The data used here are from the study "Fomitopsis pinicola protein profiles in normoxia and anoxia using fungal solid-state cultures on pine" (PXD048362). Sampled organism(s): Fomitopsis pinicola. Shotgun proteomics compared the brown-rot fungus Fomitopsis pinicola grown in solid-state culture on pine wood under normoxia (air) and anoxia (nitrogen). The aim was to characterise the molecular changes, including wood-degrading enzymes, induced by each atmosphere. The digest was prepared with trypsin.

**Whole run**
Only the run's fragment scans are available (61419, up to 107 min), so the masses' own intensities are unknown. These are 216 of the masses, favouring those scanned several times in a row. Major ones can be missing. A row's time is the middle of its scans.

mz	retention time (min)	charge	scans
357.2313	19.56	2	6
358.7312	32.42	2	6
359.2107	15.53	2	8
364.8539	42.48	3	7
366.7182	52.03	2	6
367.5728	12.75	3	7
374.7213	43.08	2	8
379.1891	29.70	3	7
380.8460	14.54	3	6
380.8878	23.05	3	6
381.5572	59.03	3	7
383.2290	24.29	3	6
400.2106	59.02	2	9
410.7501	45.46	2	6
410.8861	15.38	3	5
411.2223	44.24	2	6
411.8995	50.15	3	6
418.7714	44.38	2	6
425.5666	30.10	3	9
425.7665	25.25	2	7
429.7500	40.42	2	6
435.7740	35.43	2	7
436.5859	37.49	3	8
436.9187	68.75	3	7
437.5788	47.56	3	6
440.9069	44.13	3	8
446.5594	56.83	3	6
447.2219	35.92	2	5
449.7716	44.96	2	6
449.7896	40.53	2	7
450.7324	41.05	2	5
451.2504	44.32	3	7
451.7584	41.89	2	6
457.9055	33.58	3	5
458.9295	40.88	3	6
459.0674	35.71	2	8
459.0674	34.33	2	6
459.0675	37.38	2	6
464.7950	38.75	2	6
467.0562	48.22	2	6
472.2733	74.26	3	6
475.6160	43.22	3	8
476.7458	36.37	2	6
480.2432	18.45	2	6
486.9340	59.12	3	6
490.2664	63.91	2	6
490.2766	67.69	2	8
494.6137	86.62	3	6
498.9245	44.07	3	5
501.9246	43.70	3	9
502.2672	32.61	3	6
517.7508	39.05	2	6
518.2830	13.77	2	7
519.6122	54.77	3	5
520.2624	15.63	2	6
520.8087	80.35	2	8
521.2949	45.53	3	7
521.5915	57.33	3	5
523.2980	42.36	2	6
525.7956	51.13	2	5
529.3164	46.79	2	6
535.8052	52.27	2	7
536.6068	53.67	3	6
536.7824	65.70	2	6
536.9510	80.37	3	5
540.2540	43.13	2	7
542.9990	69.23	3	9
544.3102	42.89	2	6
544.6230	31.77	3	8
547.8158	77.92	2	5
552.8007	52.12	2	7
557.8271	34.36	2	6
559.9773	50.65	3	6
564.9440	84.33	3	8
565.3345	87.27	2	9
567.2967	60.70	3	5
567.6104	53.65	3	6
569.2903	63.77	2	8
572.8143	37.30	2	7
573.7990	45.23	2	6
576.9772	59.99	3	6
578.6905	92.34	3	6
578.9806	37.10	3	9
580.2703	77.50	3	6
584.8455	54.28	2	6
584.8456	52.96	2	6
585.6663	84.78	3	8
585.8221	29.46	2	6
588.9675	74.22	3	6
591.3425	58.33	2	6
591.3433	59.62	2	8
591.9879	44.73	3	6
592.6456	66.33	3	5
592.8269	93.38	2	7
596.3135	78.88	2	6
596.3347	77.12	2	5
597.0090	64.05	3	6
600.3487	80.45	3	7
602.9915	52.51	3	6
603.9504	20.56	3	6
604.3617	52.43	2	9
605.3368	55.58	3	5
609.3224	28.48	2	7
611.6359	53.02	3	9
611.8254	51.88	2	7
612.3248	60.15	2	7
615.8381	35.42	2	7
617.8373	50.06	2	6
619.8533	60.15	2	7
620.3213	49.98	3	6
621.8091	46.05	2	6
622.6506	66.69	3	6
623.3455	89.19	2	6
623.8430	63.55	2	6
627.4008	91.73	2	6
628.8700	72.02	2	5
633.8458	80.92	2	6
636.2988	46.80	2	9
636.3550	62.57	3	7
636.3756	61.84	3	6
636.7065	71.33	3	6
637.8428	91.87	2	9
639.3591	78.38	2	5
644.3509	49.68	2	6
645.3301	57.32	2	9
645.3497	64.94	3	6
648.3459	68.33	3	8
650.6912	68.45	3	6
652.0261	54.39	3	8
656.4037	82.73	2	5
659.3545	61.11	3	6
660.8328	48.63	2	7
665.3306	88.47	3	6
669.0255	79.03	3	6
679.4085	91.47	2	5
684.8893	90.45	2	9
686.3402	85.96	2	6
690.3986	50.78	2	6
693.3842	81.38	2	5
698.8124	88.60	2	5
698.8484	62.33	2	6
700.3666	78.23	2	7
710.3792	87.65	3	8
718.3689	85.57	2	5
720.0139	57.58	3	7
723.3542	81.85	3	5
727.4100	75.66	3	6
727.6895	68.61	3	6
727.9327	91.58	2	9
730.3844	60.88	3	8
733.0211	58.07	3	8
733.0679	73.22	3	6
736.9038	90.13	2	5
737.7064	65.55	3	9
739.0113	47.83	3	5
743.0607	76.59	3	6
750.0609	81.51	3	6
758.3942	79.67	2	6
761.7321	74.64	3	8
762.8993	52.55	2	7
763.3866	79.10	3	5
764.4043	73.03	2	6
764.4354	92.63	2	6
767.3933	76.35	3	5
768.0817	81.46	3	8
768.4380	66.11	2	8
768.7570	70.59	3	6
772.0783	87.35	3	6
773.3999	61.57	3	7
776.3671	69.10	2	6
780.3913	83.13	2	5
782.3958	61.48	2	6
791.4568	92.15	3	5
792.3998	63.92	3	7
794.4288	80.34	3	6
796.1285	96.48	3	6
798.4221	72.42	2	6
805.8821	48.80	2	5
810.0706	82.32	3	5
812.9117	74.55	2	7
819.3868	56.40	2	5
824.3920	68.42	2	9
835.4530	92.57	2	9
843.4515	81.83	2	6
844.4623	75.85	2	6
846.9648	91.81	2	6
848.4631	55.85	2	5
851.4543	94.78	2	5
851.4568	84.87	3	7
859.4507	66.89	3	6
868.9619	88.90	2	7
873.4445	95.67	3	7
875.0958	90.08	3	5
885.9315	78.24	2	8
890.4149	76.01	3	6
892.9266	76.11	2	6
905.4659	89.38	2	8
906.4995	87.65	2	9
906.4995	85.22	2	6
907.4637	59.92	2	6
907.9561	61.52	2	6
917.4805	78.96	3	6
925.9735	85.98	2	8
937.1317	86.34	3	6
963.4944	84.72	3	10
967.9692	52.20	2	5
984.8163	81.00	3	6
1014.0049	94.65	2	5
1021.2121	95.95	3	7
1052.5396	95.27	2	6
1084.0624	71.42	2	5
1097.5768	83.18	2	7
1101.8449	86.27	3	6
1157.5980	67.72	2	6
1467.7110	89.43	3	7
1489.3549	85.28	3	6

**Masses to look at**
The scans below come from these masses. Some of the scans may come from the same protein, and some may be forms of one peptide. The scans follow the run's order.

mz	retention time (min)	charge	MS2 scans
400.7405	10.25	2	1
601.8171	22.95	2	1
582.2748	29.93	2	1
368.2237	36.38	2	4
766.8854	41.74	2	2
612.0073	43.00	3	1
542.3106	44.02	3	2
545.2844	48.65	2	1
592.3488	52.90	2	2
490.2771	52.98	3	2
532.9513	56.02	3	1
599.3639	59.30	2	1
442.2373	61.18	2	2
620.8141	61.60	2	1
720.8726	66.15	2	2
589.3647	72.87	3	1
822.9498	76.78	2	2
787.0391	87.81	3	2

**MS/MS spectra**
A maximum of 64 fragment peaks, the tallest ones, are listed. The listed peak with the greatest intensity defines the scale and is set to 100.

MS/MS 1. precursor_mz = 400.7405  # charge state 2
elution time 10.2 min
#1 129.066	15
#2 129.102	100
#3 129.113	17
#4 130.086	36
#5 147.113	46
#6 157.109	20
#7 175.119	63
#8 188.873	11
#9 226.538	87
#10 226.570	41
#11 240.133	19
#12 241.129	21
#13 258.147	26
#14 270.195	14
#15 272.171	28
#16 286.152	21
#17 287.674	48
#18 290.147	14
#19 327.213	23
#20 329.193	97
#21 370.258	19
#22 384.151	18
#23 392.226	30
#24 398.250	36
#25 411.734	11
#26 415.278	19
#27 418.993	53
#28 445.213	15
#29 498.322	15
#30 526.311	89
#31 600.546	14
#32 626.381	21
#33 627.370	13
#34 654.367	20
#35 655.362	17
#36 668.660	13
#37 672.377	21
Rank 1: RVAAQQK, probability 65%
From: NFACT RNA-binding domain-containing protein (FOMPIDRAFT_1023863, S8EAI2, Fomitopsis schrenkii), if the peptide is right
Explained peaks: 129.102 [y1-H2O], 526.311 [b5], 147.113 [y1], 398.250 [b4], 130.086 [y1-NH3], 392.226 [precursor-NH3 2+], 258.147 [y2-NH3], 327.213 [b3], 654.367 [b6], 370.258 [a4], 129.113 [a1]

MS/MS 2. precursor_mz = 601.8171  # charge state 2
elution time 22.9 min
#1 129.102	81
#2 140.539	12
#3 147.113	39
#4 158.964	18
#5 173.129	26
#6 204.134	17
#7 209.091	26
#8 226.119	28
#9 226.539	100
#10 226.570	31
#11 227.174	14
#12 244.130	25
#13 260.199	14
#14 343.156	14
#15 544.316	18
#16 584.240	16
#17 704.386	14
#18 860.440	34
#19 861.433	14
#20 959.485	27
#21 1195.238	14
Rank 1: DKVENEDLIK, probability 90%
From: NFACT RNA-binding domain-containing protein (FOMPIDRAFT_1023863, S8EAI2, Fomitopsis schrenkii)
Explained peaks: 129.102 [y1-H2O], 147.113 [y1], 860.440 [y7], 226.119 [b2-H2O], 244.130 [b2], 260.199 [y2]

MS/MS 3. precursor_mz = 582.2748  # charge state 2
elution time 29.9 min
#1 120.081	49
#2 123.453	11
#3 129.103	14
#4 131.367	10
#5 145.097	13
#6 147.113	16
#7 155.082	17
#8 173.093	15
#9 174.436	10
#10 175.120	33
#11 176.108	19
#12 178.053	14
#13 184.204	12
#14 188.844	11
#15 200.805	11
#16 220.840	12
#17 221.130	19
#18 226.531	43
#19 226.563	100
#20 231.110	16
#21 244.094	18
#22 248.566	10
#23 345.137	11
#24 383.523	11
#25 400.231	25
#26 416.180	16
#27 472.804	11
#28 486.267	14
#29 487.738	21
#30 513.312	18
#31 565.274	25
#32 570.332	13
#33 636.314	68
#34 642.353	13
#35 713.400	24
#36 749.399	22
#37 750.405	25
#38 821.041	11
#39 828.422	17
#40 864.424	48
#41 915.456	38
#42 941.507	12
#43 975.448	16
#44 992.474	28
Rank 1: unknown
Several fragments fit a peptide of similar m/z: FTSDAELPQR (2+), giving 175.120 [y1], 400.231 [y3], 513.312 [y4], 642.353 [y5], 828.422 [y7], 915.456 [y8]

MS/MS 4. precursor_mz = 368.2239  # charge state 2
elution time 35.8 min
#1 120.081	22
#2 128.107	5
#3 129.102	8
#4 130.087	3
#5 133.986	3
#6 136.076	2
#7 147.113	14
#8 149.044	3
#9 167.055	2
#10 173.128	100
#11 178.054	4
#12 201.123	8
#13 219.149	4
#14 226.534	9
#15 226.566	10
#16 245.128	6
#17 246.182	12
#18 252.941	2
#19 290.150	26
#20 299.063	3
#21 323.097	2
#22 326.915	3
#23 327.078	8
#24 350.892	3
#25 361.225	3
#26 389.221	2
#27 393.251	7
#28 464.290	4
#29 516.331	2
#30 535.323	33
Rank 1: SIAAFVK, probability 98%
From: Eukaryotic translation initiation factor 2 subunit gamma (FOMPIDRAFT_1148110, S8FKM2, Fomitopsis schrenkii)
Explained peaks: 173.128 [a2], 535.323 [y5], 290.150 [internal AAF], 120.081 [imm F], 147.113 [y1], 246.182 [y2], 201.123 [b2], 129.102 [y1-H2O], 393.251 [y3], 464.290 [y4], 130.087 [y1-NH3], 389.221 [internal AAFV]

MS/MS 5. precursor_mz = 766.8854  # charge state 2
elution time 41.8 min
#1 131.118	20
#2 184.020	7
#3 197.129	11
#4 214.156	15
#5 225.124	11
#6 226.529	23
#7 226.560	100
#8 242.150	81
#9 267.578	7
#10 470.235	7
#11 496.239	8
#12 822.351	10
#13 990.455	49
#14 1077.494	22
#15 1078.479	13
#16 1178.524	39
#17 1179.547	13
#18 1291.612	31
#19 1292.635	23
Rank 1: IQLTSPAC[+57.0215]TEVGEK, probability 90%
From: Eukaryotic translation initiation factor 2 subunit gamma (FOMPIDRAFT_1148110, S8FKM2, Fomitopsis schrenkii)
Explained peaks: 242.150 [b2], 990.455 [y9], 1178.524 [y11], 1291.612 [y12], 1077.494 [y10], 214.156 [a2], 225.124 [b2-NH3], 822.351 [y7]

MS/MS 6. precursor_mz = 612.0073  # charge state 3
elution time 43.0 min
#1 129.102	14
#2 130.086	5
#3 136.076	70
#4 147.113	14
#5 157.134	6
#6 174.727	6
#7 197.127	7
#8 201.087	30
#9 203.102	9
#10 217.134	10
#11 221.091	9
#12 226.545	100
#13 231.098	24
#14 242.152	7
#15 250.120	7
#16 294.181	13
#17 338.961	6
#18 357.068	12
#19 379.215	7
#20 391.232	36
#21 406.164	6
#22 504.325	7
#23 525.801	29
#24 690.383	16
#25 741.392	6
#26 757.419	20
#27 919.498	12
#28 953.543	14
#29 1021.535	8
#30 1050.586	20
Rank 1: unidentified

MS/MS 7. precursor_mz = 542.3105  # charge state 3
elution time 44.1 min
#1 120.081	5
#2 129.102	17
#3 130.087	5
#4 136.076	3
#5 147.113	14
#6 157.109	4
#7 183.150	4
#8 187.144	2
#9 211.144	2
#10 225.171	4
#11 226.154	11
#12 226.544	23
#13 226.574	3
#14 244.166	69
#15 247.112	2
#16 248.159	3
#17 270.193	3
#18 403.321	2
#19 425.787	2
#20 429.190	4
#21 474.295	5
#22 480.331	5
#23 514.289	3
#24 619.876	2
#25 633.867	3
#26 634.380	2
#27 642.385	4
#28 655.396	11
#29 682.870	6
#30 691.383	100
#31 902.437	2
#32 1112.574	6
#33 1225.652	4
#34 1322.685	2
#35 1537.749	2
Rank 1: RIPIPVRDFTADPK, probability 90%
From: Eukaryotic translation initiation factor 2 subunit gamma (FOMPIDRAFT_1148110, S8FKM2, Fomitopsis schrenkii)
Explained peaks: 691.383 [b12 2+], 244.166 [y2], 129.102 [y1-H2O], 147.113 [y1], 226.154 [y2-H2O], 682.870 [b12-NH3 2+], 130.087 [y1-NH3], 120.081 [imm F], 474.295 [b8 2+], 480.331 [b4], 183.150 [internal IP-CO], 633.867 [b11 2+], 270.193 [b2], 211.144 [internal IP]

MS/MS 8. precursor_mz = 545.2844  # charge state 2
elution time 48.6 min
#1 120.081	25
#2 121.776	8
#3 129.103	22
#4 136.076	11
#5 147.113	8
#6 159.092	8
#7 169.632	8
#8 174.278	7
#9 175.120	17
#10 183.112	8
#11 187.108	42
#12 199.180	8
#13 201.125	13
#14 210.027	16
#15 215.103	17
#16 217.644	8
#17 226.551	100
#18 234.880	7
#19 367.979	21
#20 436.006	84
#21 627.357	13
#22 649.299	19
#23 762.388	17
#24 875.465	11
Rank 1: DVILDVC[+57.0215]QK, probability 99%
From: Squalene synthase (FOMPIDRAFT_1023447, S8ED48, Fomitopsis schrenkii)
Explained peaks: 187.108 [a2], 129.103 [y1-H2O], 649.299 [y5], 215.103 [b2], 762.388 [y6], 875.465 [y7], 147.113 [y1]

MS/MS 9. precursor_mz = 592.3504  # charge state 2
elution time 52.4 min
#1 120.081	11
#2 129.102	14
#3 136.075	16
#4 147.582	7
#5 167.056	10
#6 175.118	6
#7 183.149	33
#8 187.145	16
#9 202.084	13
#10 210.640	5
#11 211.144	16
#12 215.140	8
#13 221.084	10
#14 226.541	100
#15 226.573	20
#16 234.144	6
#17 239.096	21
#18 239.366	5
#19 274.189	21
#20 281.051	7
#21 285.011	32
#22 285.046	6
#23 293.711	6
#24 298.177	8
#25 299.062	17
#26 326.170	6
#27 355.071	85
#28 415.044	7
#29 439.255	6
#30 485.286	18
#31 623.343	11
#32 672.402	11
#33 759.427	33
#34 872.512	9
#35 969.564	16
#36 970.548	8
Rank 1: LTPLSPEVISK, probability 99%
From: Eukaryotic translation initiation factor 2 subunit gamma (FOMPIDRAFT_1148110, S8FKM2, Fomitopsis schrenkii)
Explained peaks: 759.427 [y7], 485.286 [y9 2+], 187.145 [a2], 969.564 [y9], 129.102 [y1-H2O], 872.512 [y8], 215.140 [b2], 234.144 [y2]

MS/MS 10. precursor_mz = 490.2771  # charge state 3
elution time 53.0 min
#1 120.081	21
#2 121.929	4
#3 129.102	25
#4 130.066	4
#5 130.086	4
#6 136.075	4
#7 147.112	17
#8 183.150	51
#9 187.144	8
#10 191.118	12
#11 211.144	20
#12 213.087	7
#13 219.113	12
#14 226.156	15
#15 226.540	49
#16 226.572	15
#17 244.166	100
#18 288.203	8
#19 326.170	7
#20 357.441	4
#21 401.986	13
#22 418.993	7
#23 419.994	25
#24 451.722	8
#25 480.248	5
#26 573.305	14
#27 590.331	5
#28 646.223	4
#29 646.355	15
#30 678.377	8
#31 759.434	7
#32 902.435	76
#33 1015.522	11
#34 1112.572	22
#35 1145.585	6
Rank 1: IPIPVRDFTADPK, probability 90%
From: Eukaryotic translation initiation factor 2 subunit gamma (FOMPIDRAFT_1148110, S8FKM2, Fomitopsis schrenkii)
Explained peaks: 244.166 [y2], 183.150 [a2], 129.102 [y1-H2O], 120.081 [imm F], 211.144 [b2], 147.112 [y1], 226.156 [y2-H2O], 573.305 [y10 2+], 678.377 [y12 2+], 1145.585 [y10], 130.086 [y1-NH3]

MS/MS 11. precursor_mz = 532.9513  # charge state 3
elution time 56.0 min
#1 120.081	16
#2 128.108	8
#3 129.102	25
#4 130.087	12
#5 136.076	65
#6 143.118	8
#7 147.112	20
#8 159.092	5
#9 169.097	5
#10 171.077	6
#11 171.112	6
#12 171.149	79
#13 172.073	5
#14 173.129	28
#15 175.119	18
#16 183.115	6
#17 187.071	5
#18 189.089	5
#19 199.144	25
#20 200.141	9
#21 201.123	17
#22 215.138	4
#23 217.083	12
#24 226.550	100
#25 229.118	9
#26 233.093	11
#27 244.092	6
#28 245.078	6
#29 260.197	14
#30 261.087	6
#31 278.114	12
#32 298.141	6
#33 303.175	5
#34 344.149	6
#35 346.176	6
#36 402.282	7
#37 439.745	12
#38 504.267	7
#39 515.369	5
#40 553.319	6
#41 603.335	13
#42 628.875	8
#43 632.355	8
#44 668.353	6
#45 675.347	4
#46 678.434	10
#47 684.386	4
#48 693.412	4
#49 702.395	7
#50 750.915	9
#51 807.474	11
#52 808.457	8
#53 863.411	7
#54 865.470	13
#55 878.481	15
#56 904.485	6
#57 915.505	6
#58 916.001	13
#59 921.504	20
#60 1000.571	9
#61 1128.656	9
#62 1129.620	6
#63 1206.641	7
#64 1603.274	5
Rank 1: YNIDAVNEYIVKR, probability 99%
From: Eukaryotic translation initiation factor 2 subunit gamma (FOMPIDRAFT_1148110, S8FKM2, Fomitopsis schrenkii)
Explained peaks: 136.076 [imm Y], 921.504 [y7], 175.119 [y1], 278.114 [b2], 807.474 [y6], 678.434 [y5], 1206.641 [y10], 402.282 [y3], 904.485 [y7-NH3], 261.087 [b2-NH3], 515.369 [y4]

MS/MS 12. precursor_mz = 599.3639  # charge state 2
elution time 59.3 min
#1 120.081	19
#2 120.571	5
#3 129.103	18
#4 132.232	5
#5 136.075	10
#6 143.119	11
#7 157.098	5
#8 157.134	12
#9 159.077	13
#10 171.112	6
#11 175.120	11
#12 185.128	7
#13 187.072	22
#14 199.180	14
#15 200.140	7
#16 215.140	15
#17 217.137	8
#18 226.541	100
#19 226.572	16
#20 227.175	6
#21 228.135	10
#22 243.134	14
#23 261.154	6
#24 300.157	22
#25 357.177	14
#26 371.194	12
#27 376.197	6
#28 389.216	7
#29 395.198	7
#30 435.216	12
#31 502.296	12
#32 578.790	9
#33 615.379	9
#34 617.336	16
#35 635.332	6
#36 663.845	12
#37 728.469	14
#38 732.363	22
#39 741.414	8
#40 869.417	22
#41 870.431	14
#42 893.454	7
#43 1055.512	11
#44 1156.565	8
Rank 1: LENIIILQNK, probability 99%
From: Eukaryotic translation initiation factor 2 subunit gamma (FOMPIDRAFT_1148110, S8FKM2, Fomitopsis schrenkii)
Explained peaks: 129.103 [y1-H2O], 215.140 [a2], 357.177 [b3], 728.469 [y6], 243.134 [b2], 502.296 [y4], 615.379 [y5], 389.216 [y3], 261.154 [y2]

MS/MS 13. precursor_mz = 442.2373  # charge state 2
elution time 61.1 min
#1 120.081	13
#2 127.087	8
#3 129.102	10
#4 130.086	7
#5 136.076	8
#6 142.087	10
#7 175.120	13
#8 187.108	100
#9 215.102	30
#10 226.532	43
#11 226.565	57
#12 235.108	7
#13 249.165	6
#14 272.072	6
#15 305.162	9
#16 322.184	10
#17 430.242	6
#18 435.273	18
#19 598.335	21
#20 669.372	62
Rank 1: DVAYIFR, probability 99%
From: Squalene synthase (FOMPIDRAFT_1023447, S8ED48, Fomitopsis schrenkii)
Explained peaks: 187.108 [a2], 669.372 [y5], 215.102 [b2], 598.335 [y4], 435.273 [y3], 120.081 [imm F], 175.120 [y1], 322.184 [y2], 305.162 [y2-NH3], 136.076 [imm Y], 235.108 [internal AY]

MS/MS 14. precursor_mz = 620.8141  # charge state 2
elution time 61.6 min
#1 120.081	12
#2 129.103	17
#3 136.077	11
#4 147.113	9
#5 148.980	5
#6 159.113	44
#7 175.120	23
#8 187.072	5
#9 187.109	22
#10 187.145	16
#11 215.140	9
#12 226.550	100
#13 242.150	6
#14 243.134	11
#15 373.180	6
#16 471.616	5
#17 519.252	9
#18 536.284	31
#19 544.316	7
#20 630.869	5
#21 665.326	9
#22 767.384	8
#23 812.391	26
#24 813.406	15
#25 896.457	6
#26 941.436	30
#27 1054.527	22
Rank 1: SVLEFEPYTR, probability 99%
From: Cytochrome P450 (DAEQUDRAFT_671483, A0A165PL26, Daedalea quercina)
Explained peaks: 159.113 [a2], 536.284 [y4], 941.436 [y7], 812.391 [y6], 175.120 [y1], 187.109 [b2], 1054.527 [y8], 120.081 [imm F], 136.077 [imm Y], 243.134 [internal LE], 215.140 [internal LE-CO], 519.252 [y4-NH3], 665.326 [y5]

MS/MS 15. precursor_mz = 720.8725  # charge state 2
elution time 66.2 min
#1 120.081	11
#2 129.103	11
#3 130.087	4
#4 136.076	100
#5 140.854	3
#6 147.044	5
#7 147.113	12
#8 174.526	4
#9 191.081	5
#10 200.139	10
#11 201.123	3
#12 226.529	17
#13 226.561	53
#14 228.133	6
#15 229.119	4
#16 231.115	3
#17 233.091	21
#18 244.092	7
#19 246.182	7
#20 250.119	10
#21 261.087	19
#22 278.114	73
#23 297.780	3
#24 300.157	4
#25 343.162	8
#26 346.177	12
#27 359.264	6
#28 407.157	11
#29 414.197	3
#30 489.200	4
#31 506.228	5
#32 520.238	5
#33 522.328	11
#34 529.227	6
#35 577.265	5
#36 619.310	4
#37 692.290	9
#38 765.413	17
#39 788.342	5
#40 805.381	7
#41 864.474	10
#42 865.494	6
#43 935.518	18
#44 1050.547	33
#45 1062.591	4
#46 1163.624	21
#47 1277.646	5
Relative to scan 11, this peptide measures about 156.10 Da lighter. Shared peaks include that scan's b2. Shifted by that mass: scan 11's y3 to 246.182 (y2 here), y4 to 359.264 (y3 here), y5 to 522.328 (y4 here), y7 to 765.413 (y6 here), y10 to 1050.547 (y9 here).
Rank 1: YNIDAVNEYIVK, probability 99%
From: Eukaryotic translation initiation factor 2 subunit gamma (FOMPIDRAFT_1148110, S8FKM2, Fomitopsis schrenkii)
Explained peaks: 136.076 [imm Y], 278.114 [b2], 1050.547 [y9], 1163.624 [y10], 261.087 [b2-NH3], 935.518 [y8], 765.413 [y6], 147.113 [y1], 129.103 [y1-H2O], 407.157 [internal NEY], 522.328 [y4], 250.119 [a2], 864.474 [y7], 200.139 [internal NI-CO], 343.162 [internal NID], 244.092 [internal NE], 246.182 [y2], 359.264 [y3], 228.133 [internal NI], 520.238 [internal NEYI], 577.265 [b5], 506.228 [b4], 489.200 [b4-NH3], 130.087 [y1-NH3], 300.157 [internal IDA], 229.119 [internal ID], 414.197 [internal NIDA], 201.123 [internal ID-CO]

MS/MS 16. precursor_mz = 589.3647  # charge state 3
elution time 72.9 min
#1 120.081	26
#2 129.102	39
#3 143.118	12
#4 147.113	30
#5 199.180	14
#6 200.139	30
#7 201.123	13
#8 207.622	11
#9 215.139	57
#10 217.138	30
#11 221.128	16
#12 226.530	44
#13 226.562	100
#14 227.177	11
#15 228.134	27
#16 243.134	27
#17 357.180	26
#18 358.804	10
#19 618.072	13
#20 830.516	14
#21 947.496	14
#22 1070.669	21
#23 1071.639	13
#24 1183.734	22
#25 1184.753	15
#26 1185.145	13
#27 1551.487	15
Against scan 12, this peptide measures about 568.36 Da heavier. The peaks in common include scan 12's b2 and b3. Moved by the same mass: that scan's y4 to 1070.669 (y9 here), y5 to 1183.734 (y10 here).
Rank 1: LENIIILQNKVDLIK, probability 90%
From: Eukaryotic translation initiation factor 2 subunit gamma (FOMPIDRAFT_1148110, S8FKM2, Fomitopsis schrenkii)
Explained peaks: 215.139 [a2], 129.102 [y1-H2O], 147.113 [y1], 243.134 [b2], 357.180 [b3], 1183.734 [y10], 1070.669 [y9]

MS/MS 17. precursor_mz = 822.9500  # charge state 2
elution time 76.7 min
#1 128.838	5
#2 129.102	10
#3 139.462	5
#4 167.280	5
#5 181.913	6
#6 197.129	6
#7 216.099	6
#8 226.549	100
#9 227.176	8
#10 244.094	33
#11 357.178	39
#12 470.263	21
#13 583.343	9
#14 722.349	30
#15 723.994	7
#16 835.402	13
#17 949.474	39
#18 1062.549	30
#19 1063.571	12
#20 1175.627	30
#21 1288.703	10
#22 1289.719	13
Rank 1: NELLLINIGSTSTGGR, probability 90%
From: Eukaryotic translation initiation factor 2 subunit gamma (FOMPIDRAFT_1148110, S8FKM2, Fomitopsis schrenkii)
Explained peaks: 357.178 [b3], 949.474 [y10], 244.094 [b2], 1062.549 [y11], 722.349 [y8], 1175.627 [y12], 470.263 [b4], 1288.703 [y13], 583.343 [b5], 227.176 [internal LL], 216.099 [a2]

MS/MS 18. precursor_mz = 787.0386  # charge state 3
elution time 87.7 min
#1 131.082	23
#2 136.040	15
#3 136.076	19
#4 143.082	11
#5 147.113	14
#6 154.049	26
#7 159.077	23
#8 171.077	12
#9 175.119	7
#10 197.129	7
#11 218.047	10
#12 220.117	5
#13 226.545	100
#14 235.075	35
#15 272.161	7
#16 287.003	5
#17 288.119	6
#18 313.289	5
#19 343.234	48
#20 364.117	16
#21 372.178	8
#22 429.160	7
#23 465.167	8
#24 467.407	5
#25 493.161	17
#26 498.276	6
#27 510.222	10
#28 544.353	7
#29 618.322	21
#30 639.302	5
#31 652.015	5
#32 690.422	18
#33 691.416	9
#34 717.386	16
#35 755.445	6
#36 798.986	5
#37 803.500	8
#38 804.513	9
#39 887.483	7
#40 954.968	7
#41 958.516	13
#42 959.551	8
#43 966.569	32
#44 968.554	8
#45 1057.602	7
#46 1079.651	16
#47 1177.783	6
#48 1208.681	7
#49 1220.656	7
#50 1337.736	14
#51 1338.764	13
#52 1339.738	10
Rank 1: SAEYDLYC[+57.0215]HYVAGLVGEGLSR, probability 99%
From: Squalene synthase (FOMPIDRAFT_1023447, S8ED48, Fomitopsis schrenkii)
Explained peaks: 159.077 [b2], 131.082 [a2], 618.322 [y6], 136.076 [imm Y], 717.386 [y7], 958.516 [y10], 887.483 [y9], 175.119 [y1], 1057.602 [y11], 954.968 [y17 2+], 1220.656 [y12], 288.119 [b3]
Looks chimeric with: SM[+15.9949]EEIYLFSLPVK (2+), giving 147.113 [y1], 235.075 [b2], 343.234 [y3], 364.117 [b3], 493.161 [b4], 690.422 [y6], 803.500 [y7], 966.569 [y8], 1079.651 [y9], 1337.736 [y11]

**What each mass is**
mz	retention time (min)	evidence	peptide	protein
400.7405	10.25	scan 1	RVAAQQK (uncertain)	NFACT RNA-binding domain-containing protein (S8EAI2), if the peptide is right
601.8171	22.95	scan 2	DKVENEDLIK	NFACT RNA-binding domain-containing protein (S8EAI2)
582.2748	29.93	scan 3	unknown	-
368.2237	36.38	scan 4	SIAAFVK	Eukaryotic translation initiation factor 2 subunit gamma (S8FKM2)
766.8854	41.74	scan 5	IQLTSPAC[+57.0215]TEVGEK	Eukaryotic translation initiation factor 2 subunit gamma (S8FKM2)
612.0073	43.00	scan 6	unknown	-
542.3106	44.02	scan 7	RIPIPVRDFTADPK	Eukaryotic translation initiation factor 2 subunit gamma (S8FKM2)
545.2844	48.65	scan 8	DVILDVC[+57.0215]QK	Squalene synthase (S8ED48)
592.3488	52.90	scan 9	LTPLSPEVISK	Eukaryotic translation initiation factor 2 subunit gamma (S8FKM2)
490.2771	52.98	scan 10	IPIPVRDFTADPK	Eukaryotic translation initiation factor 2 subunit gamma (S8FKM2)
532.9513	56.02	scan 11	YNIDAVNEYIVKR	Eukaryotic translation initiation factor 2 subunit gamma (S8FKM2)
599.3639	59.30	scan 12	LENIIILQNK	Eukaryotic translation initiation factor 2 subunit gamma (S8FKM2)
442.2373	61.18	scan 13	DVAYIFR	Squalene synthase (S8ED48)
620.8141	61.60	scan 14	SVLEFEPYTR	Cytochrome P450 (A0A165PL26)
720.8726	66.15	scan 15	YNIDAVNEYIVK	Eukaryotic translation initiation factor 2 subunit gamma (S8FKM2)
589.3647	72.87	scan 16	LENIIILQNKVDLIK	Eukaryotic translation initiation factor 2 subunit gamma (S8FKM2)
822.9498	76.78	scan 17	NELLLINIGSTSTGGR	Eukaryotic translation initiation factor 2 subunit gamma (S8FKM2)
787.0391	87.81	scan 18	SAEYDLYC[+57.0215]HYVAGLVGEGLSR	Squalene synthase (S8ED48)

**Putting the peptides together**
- Scans 4, 5, 7, 9, 10, 11, 12, 15, 16 and 17: 10 peptides of Eukaryotic translation initiation factor 2 subunit gamma (FOMPIDRAFT_1148110, S8FKM2, Fomitopsis schrenkii). These scans cover residues 36-46, 190-204, 214-220, 238-263, 408-423 and 434-447 of its 475 residues.
- Scans 8, 13 and 18: 3 peptides of Squalene synthase (FOMPIDRAFT_1023447, S8ED48, Fomitopsis schrenkii). These scans cover residues 152-160, 183-203 and 361-367 of its 498 residues.